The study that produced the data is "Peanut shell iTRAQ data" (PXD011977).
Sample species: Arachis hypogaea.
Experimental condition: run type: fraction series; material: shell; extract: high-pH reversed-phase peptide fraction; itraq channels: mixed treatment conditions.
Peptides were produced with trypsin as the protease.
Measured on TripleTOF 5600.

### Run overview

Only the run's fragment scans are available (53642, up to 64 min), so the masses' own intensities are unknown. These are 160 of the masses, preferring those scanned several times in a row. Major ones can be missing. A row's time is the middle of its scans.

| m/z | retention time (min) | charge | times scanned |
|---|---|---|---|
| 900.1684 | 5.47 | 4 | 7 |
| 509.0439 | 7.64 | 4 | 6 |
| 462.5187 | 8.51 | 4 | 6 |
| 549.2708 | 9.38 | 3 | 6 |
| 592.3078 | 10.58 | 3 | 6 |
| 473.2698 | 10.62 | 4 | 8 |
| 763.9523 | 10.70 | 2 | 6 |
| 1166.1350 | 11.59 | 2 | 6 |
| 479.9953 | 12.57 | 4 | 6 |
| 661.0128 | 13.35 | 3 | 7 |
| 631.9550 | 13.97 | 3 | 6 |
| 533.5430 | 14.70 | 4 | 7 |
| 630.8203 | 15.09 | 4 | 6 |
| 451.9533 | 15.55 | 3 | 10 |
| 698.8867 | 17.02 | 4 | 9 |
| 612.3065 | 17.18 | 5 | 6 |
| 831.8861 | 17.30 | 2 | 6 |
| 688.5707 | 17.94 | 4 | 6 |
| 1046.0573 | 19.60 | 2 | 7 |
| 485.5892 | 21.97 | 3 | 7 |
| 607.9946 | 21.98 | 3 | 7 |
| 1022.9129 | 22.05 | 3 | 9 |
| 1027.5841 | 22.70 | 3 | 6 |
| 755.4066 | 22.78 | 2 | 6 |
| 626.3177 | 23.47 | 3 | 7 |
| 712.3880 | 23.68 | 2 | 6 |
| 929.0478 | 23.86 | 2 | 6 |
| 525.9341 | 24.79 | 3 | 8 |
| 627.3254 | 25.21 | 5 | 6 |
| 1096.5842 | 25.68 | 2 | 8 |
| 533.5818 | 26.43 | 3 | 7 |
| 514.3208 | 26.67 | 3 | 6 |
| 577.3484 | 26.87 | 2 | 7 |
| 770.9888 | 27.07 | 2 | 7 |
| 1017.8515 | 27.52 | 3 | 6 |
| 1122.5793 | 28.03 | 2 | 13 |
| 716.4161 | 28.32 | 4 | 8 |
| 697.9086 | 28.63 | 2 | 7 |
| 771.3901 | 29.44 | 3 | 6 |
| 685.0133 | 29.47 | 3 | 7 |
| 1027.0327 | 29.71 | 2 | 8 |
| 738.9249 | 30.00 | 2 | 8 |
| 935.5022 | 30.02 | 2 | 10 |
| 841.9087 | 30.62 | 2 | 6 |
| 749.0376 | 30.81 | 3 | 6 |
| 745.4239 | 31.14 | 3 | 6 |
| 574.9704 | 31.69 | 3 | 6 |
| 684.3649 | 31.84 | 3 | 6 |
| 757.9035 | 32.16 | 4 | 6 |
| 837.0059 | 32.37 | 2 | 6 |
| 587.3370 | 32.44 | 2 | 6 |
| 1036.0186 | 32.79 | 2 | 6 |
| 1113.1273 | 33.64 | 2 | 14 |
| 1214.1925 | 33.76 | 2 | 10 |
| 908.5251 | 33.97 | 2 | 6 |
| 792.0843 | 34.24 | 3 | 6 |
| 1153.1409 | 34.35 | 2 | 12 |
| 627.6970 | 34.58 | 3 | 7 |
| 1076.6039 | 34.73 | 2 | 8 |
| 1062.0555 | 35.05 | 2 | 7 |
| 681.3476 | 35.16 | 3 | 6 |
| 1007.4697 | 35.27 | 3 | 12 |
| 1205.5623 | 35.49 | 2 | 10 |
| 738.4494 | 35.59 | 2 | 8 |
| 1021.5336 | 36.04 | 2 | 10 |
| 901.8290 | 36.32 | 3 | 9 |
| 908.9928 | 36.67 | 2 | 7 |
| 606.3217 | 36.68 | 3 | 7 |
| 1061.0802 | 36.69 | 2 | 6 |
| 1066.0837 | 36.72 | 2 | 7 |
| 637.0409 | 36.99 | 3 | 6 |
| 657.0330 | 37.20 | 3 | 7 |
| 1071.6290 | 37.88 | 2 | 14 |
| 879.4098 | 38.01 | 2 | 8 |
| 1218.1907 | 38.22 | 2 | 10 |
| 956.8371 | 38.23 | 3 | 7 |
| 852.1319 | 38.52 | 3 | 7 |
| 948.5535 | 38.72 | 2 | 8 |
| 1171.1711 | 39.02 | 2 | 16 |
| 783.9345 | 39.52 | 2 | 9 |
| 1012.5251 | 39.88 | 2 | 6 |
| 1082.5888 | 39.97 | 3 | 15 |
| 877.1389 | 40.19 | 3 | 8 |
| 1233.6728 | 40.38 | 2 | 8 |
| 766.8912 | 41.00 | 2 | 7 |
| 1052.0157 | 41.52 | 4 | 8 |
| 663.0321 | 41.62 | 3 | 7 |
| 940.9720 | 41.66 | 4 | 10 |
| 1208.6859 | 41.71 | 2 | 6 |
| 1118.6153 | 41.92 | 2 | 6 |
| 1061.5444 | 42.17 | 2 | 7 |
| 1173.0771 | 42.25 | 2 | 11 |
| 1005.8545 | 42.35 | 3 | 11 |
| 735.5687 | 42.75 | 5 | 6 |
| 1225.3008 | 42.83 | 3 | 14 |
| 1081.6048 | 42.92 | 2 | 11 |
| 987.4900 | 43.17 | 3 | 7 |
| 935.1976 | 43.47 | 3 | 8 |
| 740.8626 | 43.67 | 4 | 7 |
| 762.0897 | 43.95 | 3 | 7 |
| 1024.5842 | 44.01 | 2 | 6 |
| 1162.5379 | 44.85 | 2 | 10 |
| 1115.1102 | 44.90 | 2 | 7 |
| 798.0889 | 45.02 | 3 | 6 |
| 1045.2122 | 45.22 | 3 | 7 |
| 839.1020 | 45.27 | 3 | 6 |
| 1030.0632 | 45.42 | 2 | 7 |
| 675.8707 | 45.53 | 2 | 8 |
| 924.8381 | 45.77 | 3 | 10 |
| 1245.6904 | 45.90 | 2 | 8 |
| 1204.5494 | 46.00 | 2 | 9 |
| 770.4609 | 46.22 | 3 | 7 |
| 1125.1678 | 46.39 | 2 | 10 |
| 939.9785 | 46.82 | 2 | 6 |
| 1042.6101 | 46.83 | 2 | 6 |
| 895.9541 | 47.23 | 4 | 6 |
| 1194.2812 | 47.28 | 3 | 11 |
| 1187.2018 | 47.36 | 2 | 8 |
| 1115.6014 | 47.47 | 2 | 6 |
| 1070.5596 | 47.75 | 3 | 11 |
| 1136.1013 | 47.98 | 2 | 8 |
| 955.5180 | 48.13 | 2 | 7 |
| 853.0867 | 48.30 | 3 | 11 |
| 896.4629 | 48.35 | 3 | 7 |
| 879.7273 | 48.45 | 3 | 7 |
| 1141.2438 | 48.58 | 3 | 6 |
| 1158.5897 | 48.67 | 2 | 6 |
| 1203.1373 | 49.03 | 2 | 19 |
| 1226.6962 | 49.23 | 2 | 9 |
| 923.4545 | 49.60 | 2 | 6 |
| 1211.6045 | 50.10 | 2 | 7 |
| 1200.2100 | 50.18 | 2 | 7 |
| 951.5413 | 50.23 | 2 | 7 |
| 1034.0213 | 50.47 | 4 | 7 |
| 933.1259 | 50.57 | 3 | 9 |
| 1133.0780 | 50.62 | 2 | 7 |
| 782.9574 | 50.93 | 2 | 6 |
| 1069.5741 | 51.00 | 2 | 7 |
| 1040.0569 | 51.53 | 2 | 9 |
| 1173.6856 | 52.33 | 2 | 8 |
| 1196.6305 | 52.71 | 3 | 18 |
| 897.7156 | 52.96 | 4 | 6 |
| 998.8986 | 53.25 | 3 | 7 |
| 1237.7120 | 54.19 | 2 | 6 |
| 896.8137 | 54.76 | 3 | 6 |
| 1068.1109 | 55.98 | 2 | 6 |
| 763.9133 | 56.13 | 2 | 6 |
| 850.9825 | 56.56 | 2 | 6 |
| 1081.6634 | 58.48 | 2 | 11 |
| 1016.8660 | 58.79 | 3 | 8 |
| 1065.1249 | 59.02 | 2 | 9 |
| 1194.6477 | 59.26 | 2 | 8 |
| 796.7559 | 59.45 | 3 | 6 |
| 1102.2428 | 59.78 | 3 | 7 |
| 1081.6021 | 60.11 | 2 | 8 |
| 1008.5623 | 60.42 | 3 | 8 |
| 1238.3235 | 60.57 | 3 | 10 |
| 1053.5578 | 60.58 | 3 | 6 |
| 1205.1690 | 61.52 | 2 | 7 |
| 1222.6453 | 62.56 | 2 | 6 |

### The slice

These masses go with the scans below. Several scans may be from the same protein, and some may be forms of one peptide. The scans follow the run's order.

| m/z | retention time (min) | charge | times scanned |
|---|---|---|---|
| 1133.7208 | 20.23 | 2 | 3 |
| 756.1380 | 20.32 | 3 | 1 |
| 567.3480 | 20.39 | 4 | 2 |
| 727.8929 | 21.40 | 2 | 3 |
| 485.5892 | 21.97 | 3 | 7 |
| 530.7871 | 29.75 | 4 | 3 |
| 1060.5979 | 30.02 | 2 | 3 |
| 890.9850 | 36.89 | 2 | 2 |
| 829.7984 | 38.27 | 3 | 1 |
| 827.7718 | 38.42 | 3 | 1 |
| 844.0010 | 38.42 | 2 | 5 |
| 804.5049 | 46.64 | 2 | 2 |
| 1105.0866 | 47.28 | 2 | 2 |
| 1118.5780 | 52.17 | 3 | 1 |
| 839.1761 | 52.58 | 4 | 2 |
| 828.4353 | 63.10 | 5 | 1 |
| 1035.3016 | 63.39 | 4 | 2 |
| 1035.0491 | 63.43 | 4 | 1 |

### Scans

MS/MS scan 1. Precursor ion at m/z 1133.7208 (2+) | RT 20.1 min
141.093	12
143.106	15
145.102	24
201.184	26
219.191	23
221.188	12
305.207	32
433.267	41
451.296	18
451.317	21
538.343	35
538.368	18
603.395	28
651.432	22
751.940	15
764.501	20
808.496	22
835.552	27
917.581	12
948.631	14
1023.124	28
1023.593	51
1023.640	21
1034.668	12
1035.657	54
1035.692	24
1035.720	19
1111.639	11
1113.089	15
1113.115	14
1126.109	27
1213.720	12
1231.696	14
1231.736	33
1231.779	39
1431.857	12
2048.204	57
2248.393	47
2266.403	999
Shortlist:
* [iTRAQ8plex]-QGLK[iTRAQ8plex]PGELAIISK[iTRAQ8plex]	probable, 90%
Marked peaks: y1 451.317 | y2 538.343 | y3 651.432 | y4 764.501 | y5 835.552 | y6 948.631 | y9 1231.736 | y12(2+) 917.581 | b1 433.267 | b4 1035.692 | b8 1431.857 | b9(2+) 751.940 | b10(2+) 808.496 | y9-18 1213.720 | parent 2266.403

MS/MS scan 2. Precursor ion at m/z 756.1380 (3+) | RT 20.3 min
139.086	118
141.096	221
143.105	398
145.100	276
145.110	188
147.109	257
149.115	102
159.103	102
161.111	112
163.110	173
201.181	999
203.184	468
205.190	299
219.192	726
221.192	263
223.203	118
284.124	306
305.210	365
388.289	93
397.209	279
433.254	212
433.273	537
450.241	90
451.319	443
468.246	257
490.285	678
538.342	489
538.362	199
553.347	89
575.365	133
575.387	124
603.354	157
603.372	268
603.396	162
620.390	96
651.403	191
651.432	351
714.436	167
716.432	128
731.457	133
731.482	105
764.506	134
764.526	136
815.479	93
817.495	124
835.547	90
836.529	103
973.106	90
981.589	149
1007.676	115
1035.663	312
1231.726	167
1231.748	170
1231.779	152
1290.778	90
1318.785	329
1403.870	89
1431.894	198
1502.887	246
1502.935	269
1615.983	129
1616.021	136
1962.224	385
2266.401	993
The same neutral mass as scan 1, in a different charge state and at about the same time. Recurring here: that scan's b1, y1, y2, y3, y5 and y9.
Shortlist:
* [iTRAQ8plex]-QGLK[iTRAQ8plex]PGELAIISK[iTRAQ8plex]	secure, 99%
Marked peaks: y1 451.319 | y2 538.342 | y3 651.432 | y4 764.526 | y5 835.547 | y9 1231.748 | b1 433.273 | b2 490.285 | b3 603.372 | b4 1035.663 | b7 1318.785 | b8 1431.894 | b8(2+) 716.432 | b9 1502.935 | b10 1615.983 | a3 575.387 | a4 1007.676 | a8 1403.870 | parent 2266.401 | internal PGE 284.124 | internal PGELA 468.246 | tag ion 305.210

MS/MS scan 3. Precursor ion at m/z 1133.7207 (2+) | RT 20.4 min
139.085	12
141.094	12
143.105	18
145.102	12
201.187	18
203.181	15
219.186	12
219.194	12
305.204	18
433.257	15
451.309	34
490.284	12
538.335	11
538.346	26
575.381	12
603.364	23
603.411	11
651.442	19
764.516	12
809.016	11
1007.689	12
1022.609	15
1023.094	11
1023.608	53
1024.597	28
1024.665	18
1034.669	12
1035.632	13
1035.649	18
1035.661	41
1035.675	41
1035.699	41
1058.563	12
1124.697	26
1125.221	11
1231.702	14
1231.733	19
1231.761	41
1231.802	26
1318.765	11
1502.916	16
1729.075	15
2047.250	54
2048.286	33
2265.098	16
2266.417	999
The same precursor as scan 1 and at about the same time. Recurring here: scan 1's b4, y2, y3, y4 and y9.
Shortlist:
* [iTRAQ8plex]-QGLK[iTRAQ8plex]PGELAIISK[iTRAQ8plex]	probable, 90%
Marked peaks: y2 538.346 | y3 651.442 | y4 764.516 | y9 1231.761 | b2 490.284 | b4 1035.675 | b9 1502.916 | b11 1729.075 | a3 575.381 | parent-18(2+) 1124.697 | parent-17(2+) 1125.221 | parent 2266.417

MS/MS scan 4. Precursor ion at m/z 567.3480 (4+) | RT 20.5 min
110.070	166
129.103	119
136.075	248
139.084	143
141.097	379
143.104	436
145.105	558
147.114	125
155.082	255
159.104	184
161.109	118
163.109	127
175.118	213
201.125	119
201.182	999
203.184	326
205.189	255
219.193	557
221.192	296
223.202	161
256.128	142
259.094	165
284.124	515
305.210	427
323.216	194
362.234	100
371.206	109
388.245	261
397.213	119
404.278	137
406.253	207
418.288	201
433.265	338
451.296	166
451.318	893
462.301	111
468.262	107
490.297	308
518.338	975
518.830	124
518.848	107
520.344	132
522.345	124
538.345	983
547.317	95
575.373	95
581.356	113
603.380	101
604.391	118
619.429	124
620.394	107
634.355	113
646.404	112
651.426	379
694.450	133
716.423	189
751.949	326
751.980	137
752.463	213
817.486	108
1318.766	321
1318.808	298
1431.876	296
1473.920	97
The same neutral mass as scan 2, in a different charge state and at about the same time. The peaks in common include scan 2's b1, b2, b3, b7, b8, y1, y2 and y3.
Shortlist:
* [iTRAQ8plex]-QGLK[iTRAQ8plex]PGELAIISK[iTRAQ8plex]	secure, 99%
Marked peaks: y1 451.318 | y2 538.345 | y3 651.426 | y5(2+) 418.288 | b1 433.265 | b2 490.297 | b3 603.380 | b4(2+) 518.338 | b7 1318.808 | b8 1431.876 | b9(2+) 751.949 | y2-18 520.344 | a2 462.301 | a3 575.373 | internal PGE 284.124 | internal K[iTRAQ8plex]PGE 716.423 | tag ion 305.210

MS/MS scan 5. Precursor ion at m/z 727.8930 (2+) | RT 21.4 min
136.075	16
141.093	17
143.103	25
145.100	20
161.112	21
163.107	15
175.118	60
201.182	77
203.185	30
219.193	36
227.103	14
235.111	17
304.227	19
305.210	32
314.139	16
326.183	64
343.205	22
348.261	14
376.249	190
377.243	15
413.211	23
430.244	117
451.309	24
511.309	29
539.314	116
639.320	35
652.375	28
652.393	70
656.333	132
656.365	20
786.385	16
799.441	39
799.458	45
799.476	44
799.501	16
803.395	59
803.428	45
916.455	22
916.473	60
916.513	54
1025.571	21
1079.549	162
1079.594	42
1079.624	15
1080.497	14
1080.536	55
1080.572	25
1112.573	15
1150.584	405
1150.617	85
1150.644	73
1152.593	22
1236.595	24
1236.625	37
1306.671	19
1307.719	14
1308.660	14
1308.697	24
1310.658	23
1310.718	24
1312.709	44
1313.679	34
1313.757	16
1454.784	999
Shortlist:
* [iTRAQ8plex]-AYLFPESPAR	secure, 99%
Marked peaks: y1 175.118 | y3 343.205 | y4 430.244 | y6 656.333 | y7 803.395 | y8 916.473 | y9 1079.549 | b1 376.249 | b2 539.314 | b3 652.393 | b4 799.458 | b6 1025.571 | b7 1112.573 | y3-17 326.183 | y4-17 413.211 | y6-17 639.320 | y7-17 786.385 | a1 348.261 | a2 511.309 | parent 1454.784 | Imm-Y 136.075 | tag ion 305.210

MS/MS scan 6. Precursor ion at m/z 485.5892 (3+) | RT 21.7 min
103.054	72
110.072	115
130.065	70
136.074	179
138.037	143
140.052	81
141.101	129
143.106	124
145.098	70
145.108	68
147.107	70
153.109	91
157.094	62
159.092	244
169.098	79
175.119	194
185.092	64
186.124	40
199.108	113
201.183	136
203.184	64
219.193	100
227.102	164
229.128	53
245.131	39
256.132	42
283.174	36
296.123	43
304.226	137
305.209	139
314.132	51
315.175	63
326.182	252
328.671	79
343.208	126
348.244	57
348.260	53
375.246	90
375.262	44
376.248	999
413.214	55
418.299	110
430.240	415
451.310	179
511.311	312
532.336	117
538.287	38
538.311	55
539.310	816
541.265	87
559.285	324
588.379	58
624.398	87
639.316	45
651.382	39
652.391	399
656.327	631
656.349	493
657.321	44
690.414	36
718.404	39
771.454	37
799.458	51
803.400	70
The same neutral mass as scan 5, at another charge and at about the same time. Recurring here: scan 5's b2, b3, b4, y1, y3, y4, y6 and y7.
Shortlist:
* [iTRAQ8plex]-AYLFPESPAR	secure, 99%
Marked peaks: y1 175.119 | y3 343.208 | y4 430.240 | y5 559.285 | y6 656.327 | y6(2+) 328.671 | y7 803.400 | b1 376.248 | b2 539.310 | b3 652.391 | b4 799.458 | y2-17 229.128 | y3-17 326.182 | y4-17 413.214 | y5-18 541.265 | y6-17 639.316 | a1 348.260 | a2 511.311 | a3 624.398 | internal PA-28 141.101 | internal PA 169.098 | internal SP 185.092 | internal PE-28 199.108 | internal PE 227.102 | internal PES-18 296.123 | internal PES 314.132 | Imm-Y 136.074 | tag ion 305.209

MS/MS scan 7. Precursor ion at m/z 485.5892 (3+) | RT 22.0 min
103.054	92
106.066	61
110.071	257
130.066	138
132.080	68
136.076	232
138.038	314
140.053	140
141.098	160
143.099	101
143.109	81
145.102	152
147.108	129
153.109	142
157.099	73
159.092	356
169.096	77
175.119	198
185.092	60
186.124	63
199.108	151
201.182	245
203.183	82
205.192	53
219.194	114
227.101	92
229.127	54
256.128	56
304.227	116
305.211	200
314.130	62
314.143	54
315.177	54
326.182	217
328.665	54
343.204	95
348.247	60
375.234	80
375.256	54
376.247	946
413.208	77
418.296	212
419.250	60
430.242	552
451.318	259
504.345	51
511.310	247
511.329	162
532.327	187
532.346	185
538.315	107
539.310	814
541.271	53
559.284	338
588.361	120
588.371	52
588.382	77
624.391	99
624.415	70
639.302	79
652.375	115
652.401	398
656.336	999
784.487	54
The same precursor as scan 6 and at about the same time. The peaks in common include that scan's b2, b3, y1, y3, y4, y5, y6 and y6(2+).
Shortlist:
* [iTRAQ8plex]-AYLFPESPAR	secure, 99%
Marked peaks: y1 175.119 | y3 343.204 | y4 430.242 | y5 559.284 | y6 656.336 | y6(2+) 328.665 | b1 376.247 | b2 539.310 | b3 652.401 | y2-17 229.127 | y3-17 326.182 | y4-17 413.208 | y5-18 541.271 | y6-17 639.302 | a2 511.310 | a3 624.391 | internal PA 169.096 | internal SP 185.092 | internal PE-28 199.108 | internal PE 227.101 | internal SPA 256.128 | Imm-Y 136.076 | tag ion 305.211

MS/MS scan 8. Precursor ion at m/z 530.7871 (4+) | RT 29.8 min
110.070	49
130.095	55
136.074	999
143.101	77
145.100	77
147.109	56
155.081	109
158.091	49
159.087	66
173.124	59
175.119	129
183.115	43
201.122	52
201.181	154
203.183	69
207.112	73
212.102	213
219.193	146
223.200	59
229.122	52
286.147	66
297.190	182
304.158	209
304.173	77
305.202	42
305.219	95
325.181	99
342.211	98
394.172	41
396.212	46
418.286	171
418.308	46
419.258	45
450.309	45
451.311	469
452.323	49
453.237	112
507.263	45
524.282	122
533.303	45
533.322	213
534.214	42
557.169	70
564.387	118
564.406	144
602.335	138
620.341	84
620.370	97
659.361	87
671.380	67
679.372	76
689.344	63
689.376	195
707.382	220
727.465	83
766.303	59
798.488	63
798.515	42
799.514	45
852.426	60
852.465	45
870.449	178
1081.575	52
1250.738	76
Shortlist:
* [iTRAQ8plex]-LDSSYPGGLQAYIK[iTRAQ8plex]	secure, 99%
Marked peaks: y1 451.311 | y2 564.406 | y3 727.465 | y4 798.515 | y9 1250.738 | b2 533.322 | b4 707.382 | b5 870.449 | b3-18 602.335 | b4-18 689.376 | b5-18 852.426 | internal PG 155.081 | internal PGG 212.102 | internal PGGLQA 524.282 | Imm-Y 136.074

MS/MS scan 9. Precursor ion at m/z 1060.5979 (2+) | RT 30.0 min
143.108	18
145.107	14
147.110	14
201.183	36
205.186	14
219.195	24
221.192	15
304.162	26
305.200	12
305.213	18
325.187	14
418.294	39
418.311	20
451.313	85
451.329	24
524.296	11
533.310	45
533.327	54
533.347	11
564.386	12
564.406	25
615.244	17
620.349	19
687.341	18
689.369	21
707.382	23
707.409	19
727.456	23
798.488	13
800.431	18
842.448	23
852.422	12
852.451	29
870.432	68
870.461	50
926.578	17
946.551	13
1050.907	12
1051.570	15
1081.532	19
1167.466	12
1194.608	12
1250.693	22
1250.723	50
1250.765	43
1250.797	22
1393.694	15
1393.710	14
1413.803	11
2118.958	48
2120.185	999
The same neutral mass as scan 8, at another charge and at about the same time. The peaks in common include that scan's b2, b4, b5, y1, y2, y3 and y9.
Shortlist:
* [iTRAQ8plex]-LDSSYPGGLQAYIK[iTRAQ8plex]	secure, 99%
Marked peaks: y1 451.313 | y2 564.406 | y3 727.456 | y4 798.488 | y5 926.578 | y9 1250.723 | y10 1413.803 | y10(2+) 707.409 | b1 418.294 | b2 533.327 | b3 620.349 | b4 707.382 | b5 870.461 | b8 1081.532 | b9 1194.608 | b11 1393.710 | b4-18 689.369 | b5-18 852.451 | a5 842.448 | parent-18(2+) 1051.570 | internal PGGL 325.187 | tag ion 305.213

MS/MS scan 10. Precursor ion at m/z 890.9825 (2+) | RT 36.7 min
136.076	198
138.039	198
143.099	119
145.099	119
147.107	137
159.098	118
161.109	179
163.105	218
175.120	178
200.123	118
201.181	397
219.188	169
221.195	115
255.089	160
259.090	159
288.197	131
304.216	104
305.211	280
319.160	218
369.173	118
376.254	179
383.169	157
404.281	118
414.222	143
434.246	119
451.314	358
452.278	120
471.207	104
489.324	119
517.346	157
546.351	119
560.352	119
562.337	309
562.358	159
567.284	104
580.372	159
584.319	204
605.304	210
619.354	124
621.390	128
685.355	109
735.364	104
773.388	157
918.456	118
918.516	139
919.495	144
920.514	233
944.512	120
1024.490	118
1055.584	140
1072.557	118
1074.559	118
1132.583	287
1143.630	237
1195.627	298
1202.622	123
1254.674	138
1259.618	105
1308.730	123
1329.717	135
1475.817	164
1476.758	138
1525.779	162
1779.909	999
Shortlist:
* [iTRAQ8plex]-FWATYIDEK[iTRAQ8plex]	probable, 90%
Marked peaks: y1 451.314 | y2 580.372 | y7 1143.630 | y8 1329.717 | b1 452.278 | y2-18 562.358 | y6-17 1055.584 | Imm-Y 136.076

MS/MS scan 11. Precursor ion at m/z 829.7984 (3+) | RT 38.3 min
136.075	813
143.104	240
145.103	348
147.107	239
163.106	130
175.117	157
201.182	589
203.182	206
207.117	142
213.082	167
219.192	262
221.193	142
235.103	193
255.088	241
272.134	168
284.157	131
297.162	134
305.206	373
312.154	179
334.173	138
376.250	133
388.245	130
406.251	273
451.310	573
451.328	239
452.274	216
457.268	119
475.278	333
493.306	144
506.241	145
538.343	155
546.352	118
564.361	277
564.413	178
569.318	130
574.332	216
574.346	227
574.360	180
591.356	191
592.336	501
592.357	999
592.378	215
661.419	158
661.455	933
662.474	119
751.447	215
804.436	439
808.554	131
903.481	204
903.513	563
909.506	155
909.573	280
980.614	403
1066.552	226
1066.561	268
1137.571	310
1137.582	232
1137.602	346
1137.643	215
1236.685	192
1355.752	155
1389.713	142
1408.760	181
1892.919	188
Shortlist:
* [iTRAQ8plex]-TSVPN[Deamidated]VYAVGDVATFPLK[iTRAQ8plex]	secure, 98%
Marked peaks: y1 451.310 | y2 564.413 | y3 661.455 | y5 909.573 | y6 980.614 | b3 592.357 | b5 804.436 | b6 903.513 | b7 1066.561 | b8 1137.602 | b9 1236.685 | b2-18 475.278 | b3-18 574.346 | a3 564.361 | internal VPN[Deamidated] 312.154 | Imm-Y 136.075

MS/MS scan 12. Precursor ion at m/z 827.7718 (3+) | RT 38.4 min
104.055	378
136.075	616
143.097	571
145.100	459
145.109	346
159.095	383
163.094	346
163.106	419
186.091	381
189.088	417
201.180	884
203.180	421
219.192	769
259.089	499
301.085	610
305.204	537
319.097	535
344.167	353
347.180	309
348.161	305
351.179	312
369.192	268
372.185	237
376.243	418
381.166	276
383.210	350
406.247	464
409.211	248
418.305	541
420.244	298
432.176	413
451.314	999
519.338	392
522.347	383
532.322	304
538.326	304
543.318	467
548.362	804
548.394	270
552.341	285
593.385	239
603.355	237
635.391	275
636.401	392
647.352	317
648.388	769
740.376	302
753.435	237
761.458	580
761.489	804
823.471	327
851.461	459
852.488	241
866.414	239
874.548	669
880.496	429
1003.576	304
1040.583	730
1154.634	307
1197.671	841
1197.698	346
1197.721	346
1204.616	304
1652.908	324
Shortlist:
* [iTRAQ8plex]-TLELLESNSYFGM[Oxidation]QPK[iTRAQ8plex]	secure, 99%
Marked peaks: y1 451.314 | y2 548.362 | y4 823.471 | y5 880.496 | b2 519.338 | b3 648.388 | b4 761.458 | b5 874.548 | b6 1003.576 | Imm-M 104.055 | Imm-Y 136.075

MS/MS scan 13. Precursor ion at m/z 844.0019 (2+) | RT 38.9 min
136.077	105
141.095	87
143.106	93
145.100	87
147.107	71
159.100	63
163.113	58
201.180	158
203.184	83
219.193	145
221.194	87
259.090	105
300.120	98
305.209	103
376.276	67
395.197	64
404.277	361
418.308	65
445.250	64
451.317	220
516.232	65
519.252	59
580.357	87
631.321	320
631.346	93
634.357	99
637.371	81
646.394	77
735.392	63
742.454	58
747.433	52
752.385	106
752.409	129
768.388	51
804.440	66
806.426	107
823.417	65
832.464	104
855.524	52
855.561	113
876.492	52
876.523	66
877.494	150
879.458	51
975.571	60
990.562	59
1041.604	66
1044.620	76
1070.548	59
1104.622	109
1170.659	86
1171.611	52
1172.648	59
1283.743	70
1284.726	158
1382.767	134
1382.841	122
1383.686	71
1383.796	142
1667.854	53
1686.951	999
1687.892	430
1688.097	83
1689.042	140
Shortlist:
* [iTRAQ8plex]-VLEADIVVVGVGGR	probable, 90%
Marked peaks: y5 445.250 | y8 742.454 | y11 1041.604 | y12 1170.659 | y13 1283.743 | b1 404.277 | b5 832.464 | b7 1044.620 | tag ion 305.209

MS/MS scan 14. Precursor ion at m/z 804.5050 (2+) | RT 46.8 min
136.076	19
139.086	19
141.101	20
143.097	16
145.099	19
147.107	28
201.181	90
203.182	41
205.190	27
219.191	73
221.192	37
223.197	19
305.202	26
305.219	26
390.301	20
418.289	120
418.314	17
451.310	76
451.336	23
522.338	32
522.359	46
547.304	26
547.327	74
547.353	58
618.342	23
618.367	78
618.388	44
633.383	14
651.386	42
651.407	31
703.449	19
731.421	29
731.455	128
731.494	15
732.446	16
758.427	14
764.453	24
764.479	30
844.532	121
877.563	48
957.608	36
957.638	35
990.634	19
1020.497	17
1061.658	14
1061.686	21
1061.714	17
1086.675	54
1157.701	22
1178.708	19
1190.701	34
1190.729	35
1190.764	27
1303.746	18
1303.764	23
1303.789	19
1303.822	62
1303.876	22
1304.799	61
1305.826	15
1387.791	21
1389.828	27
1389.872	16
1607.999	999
Shortlist:
* [iTRAQ8plex]-LEALLLEAK[iTRAQ8plex]	secure, 99%
Marked peaks: y1 451.310 | y2 522.359 | y3 651.407 | y4 764.479 | y5 877.563 | y6 990.634 | y7 1061.686 | y8 1190.729 | b1 418.289 | b3 618.367 | b4 731.455 | b5 844.532 | b6 957.638 | b7 1086.675 | b8 1157.701 | y3-18 633.383 | y7-18(2+) 522.338 | a1 390.301

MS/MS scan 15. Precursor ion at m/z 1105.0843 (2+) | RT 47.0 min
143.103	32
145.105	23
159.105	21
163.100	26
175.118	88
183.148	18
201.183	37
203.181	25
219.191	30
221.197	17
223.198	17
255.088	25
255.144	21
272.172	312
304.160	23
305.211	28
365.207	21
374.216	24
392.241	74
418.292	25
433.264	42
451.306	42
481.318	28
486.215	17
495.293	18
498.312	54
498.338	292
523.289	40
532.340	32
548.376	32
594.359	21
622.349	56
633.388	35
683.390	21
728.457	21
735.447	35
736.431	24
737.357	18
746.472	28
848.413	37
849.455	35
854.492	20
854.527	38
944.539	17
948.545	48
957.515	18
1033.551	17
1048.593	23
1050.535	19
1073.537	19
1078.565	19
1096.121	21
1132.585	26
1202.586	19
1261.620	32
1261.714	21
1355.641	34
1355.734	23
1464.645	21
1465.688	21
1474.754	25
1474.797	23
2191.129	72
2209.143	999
Shortlist:
* [iTRAQ8plex]-SMVINVEYN[Deamidated]QLDPLLR	probable, 90%
Marked peaks: y1 175.118 | y4 498.338 | y7 854.492 | y9 1132.585 | y10 1261.620 | y12 1474.754 | b1 392.241 | b2 523.289 | b3 622.349 | b4 735.447 | b6 948.545 | y4-17 481.318 | a2 495.293 | a3 594.359 | tag ion 305.211

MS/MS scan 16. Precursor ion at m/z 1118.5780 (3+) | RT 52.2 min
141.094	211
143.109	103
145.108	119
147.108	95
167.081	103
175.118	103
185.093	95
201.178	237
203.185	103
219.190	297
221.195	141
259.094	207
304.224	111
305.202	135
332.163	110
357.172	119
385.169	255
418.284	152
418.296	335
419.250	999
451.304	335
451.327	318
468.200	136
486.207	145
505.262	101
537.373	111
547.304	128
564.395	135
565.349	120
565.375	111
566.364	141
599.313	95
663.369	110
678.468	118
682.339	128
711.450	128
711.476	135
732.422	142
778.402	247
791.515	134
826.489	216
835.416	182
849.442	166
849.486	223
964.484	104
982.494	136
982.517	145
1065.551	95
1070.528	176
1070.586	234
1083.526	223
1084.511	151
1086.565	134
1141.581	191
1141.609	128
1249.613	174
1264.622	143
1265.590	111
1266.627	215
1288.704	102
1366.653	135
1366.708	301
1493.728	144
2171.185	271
Shortlist:
* [iTRAQ8plex]-NPFDGFTPSVPTGETLTFADEN[Deamidated]FIK[iTRAQ8plex]	probable, 85%
* another sequence or form	outside chance, 15%
Marked peaks: y1 451.327 | y2 564.395 | y3 711.476 | y4 826.489 | y6 1070.586 | y7 1141.609 | b1 419.250 | b3 663.369 | b4 778.402 | b5 835.416 | b6 982.494 | b7 1083.526 | b10 1366.708 | b6-18 964.484 | b7-18 1065.551 | b9-18 1249.613 | internal PTGE 385.169

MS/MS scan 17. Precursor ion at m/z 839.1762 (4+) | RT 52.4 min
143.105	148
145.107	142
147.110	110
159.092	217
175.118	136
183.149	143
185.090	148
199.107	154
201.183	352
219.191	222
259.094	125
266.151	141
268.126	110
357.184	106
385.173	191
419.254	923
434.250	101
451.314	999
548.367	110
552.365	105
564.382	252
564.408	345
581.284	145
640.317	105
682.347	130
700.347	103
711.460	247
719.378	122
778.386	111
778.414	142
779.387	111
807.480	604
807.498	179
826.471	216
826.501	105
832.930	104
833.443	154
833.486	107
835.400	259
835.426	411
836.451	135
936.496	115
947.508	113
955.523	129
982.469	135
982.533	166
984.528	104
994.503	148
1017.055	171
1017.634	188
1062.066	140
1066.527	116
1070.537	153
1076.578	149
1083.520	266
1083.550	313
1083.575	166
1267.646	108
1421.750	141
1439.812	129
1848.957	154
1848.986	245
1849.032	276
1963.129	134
The same neutral mass as scan 16, at another charge and at about the same time. The peaks in common include that scan's b1, b4, b5, b7, y2, y3 and y4.
Shortlist:
* [iTRAQ8plex]-NPFDGFTPSVPTGETLTFADEN[Deamidated]FIK[iTRAQ8plex]	probable, 85%
* another sequence or form	outside chance, 15%
Marked peaks: y1 451.314 | y2 564.408 | y3 711.460 | y4 826.501 | y5 955.523 | y15(2+) 994.503 | b1 419.254 | b4 778.414 | b5 835.426 | b7 1083.550 | b9 1267.646 | b7-17 1066.527 | internal PTGE 385.173

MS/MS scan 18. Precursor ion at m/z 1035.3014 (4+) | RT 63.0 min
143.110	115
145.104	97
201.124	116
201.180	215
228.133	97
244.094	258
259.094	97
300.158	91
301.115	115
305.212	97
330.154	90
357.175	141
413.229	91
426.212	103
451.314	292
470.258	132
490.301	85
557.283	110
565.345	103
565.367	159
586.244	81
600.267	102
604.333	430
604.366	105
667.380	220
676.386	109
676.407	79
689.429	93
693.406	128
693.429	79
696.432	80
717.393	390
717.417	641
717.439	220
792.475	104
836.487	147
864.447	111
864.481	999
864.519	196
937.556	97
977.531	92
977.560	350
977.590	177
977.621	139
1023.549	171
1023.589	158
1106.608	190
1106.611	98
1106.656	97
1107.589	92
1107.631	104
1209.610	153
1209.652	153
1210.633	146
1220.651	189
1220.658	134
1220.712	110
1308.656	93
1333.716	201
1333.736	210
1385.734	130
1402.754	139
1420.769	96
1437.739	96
Shortlist:
* [iTRAQ8plex]-GQNIFIENLSLDGALIIDAVDNAEVN[Deamidated]ASGSVQNK[iTRAQ8plex]	favoured, 70%
* [iTRAQ8plex]-GQNIFIENLSLDGALIIDAVDNAEVNASGSVQNK[iTRAQ8plex] with an M+1 precursor	outside chance, 10%
* another sequence or form	outside chance, 20%
The 1 Da shift has two readings: isotope or deamidation.
Marked peaks (first sequence): y1 451.314 | y2 565.367 | y3 693.429 | y4 792.475 | y7 1023.589 | y9 1209.652 | y11 1437.739 | b2 490.301 | b3 604.333 | b4 717.417 | b5 864.481 | b6 977.560 | b7 1106.611 | b8 1220.658 | b9 1333.736 | b10 1420.769 | y3-17 676.386 | b10-18 1402.754 | a5 836.487 | internal LS 201.124 | internal NI 228.133 | internal EN 244.094 | internal DNA 301.115 | internal IEN 357.175 | internal IENL 470.258 | tag ion 305.212

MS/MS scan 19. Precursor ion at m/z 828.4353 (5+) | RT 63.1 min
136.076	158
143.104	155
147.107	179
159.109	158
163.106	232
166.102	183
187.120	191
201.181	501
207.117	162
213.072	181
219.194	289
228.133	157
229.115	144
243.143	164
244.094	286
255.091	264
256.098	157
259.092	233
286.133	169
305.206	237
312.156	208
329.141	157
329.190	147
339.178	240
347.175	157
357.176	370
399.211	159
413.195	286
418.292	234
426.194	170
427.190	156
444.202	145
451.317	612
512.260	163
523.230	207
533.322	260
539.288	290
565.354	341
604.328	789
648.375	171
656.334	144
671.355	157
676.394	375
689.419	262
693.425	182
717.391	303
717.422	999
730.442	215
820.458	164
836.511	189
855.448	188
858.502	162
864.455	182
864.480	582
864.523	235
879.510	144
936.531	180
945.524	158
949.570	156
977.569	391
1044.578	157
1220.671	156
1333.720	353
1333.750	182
Shortlist:
* [iTRAQ8plex]-GQNIFIENLSLDGALIIDAVDNAEVNASGSVQNK[iTRAQ8plex] with an M+1 precursor	uncertain, 50%
* [iTRAQ8plex]-GQNIFIENLSLDGALIIDAVDN[Deamidated]AEVNASGSVQNK[iTRAQ8plex]	outside chance, 20%
* [iTRAQ8plex]-GQNIFIENLSLDGALIIDAVDNAEVN[Deamidated]ASGSVQNK[iTRAQ8plex]	outside chance, 20%
The 1 Da shift has two readings: isotope or deamidation.
Marked peaks (first sequence): y1 451.317 | y2 565.354 | y3 693.425 | y5 879.510 | y6 936.531 | b3 604.328 | b4 717.422 | b5 864.480 | b6 977.569 | b8 1220.671 | b9 1333.750 | y3-17 676.394 | y8-17(2+) 539.288 | a4 689.419 | a6 949.570 | internal DGA 244.094 | internal IEN 357.176

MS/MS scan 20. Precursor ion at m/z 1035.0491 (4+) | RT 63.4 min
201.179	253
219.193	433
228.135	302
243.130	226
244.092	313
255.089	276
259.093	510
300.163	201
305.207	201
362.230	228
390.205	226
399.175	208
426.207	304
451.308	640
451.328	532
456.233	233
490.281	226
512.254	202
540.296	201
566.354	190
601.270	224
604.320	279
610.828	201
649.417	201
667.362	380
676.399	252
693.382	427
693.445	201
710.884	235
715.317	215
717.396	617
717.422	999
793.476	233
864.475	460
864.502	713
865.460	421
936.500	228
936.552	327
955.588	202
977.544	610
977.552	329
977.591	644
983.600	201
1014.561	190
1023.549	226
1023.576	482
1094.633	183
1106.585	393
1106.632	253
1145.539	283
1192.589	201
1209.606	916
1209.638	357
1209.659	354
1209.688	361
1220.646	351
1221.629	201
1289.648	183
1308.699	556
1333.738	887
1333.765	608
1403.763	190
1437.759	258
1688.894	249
Shortlist:
* [iTRAQ8plex]-GQNIFIENLSLDGALIIDAVDNAEVNASGSVQNK[iTRAQ8plex]	probable, 90%
Marked peaks: y6 936.552 | y7 1023.576 | b1 362.230 | b4 717.422 | b5 864.475 | b6 977.591 | b7 1106.632 | b8 1220.646 | b9 1333.738 | y3-17 676.399 | b10-17 1403.763 | b13-17 1688.894 | internal DGA 244.092 | internal FIE 390.205

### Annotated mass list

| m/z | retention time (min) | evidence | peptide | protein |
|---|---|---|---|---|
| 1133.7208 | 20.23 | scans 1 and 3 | [iTRAQ8plex]-QGLK[iTRAQ8plex]PGELAIISK[iTRAQ8plex] | monodehydroascorbate reductase (NADH) (A0A445E7N6) |
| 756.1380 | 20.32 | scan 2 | [iTRAQ8plex]-QGLK[iTRAQ8plex]PGELAIISK[iTRAQ8plex] | monodehydroascorbate reductase (NADH) (A0A445E7N6) |
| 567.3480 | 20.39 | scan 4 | [iTRAQ8plex]-QGLK[iTRAQ8plex]PGELAIISK[iTRAQ8plex] | monodehydroascorbate reductase (NADH) (A0A445E7N6) |
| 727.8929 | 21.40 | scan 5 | [iTRAQ8plex]-AYLFPESPAR | monodehydroascorbate reductase (NADH) (A0A445E7N6) |
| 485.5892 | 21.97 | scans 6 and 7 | [iTRAQ8plex]-AYLFPESPAR | monodehydroascorbate reductase (NADH) (A0A445E7N6) |
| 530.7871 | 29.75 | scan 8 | [iTRAQ8plex]-LDSSYPGGLQAYIK[iTRAQ8plex] | UTP-monosaccharide-1-phosphate uridylyltransferase (A0A445BST8) |
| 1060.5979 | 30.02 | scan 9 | [iTRAQ8plex]-LDSSYPGGLQAYIK[iTRAQ8plex] | UTP-monosaccharide-1-phosphate uridylyltransferase (A0A445BST8) |
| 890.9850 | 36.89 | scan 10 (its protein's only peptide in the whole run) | [iTRAQ8plex]-FWATYIDEK[iTRAQ8plex] | glutathione transferase (A0A444ZV31) (rests on one peptide) |
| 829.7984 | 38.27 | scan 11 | [iTRAQ8plex]-TSVPN[Deamidated]VYAVGDVATFPLK[iTRAQ8plex] | monodehydroascorbate reductase (NADH) (A0A445E7N6) |
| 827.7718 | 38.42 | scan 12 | [iTRAQ8plex]-TLELLESNSYFGM[Oxidation]QPK[iTRAQ8plex] | UTP-monosaccharide-1-phosphate uridylyltransferase (A0A445BST8) |
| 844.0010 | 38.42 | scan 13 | [iTRAQ8plex]-VLEADIVVVGVGGR | monodehydroascorbate reductase (NADH) (A0A445E7N6) |
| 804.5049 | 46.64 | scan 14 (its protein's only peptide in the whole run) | [iTRAQ8plex]-LEALLLEAK[iTRAQ8plex] | ER membrane protein complex subunit 2 (A0A444YKC4) (rests on one peptide) |
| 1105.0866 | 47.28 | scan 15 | [iTRAQ8plex]-SMVINVEYN[Deamidated]QLDPLLR | UTP-monosaccharide-1-phosphate uridylyltransferase (A0A445BST8) |
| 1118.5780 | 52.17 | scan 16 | [iTRAQ8plex]-NPFDGFTPSVPTGETLTFADEN[Deamidated]FIK[iTRAQ8plex] | UTP-monosaccharide-1-phosphate uridylyltransferase (A0A445BST8) |
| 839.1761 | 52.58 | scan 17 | [iTRAQ8plex]-NPFDGFTPSVPTGETLTFADEN[Deamidated]FIK[iTRAQ8plex] | UTP-monosaccharide-1-phosphate uridylyltransferase (A0A445BST8) |
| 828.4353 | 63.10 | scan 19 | [iTRAQ8plex]-GQNIFIENLSLDGALIIDAVDNAEVNASGSVQNK[iTRAQ8plex] with an M+1 precursor (uncertain) | UTP-monosaccharide-1-phosphate uridylyltransferase (A0A445BST8) |
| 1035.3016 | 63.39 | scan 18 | [iTRAQ8plex]-GQNIFIENLSLDGALIIDAVDNAEVN[Deamidated]ASGSVQNK[iTRAQ8plex] (uncertain) | UTP-monosaccharide-1-phosphate uridylyltransferase (A0A445BST8), if the peptide is right |
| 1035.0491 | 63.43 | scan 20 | [iTRAQ8plex]-GQNIFIENLSLDGALIIDAVDNAEVNASGSVQNK[iTRAQ8plex] | UTP-monosaccharide-1-phosphate uridylyltransferase (A0A445BST8) |

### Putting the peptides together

- Scans 1, 2, 3, 4, 5, 6, 7, 11 and 13: 4 peptides of monodehydroascorbate reductase (NADH) (Ahy_A02g005596, A0A445E7N6). These scans cover residues 26-38, 52-61, 248-261 and 286-303 of its 433 residues.
- Scans 8, 9, 12, 15, 16, 17, 19 and 20: 5 peptides of UTP-monosaccharide-1-phosphate uridylyltransferase (Ahy_A08g038181, A0A445BST8). These scans cover residues 55-68, 82-106, 188-203, 318-333 and 522-555 of its 612 residues. Scan 18 may belong here too.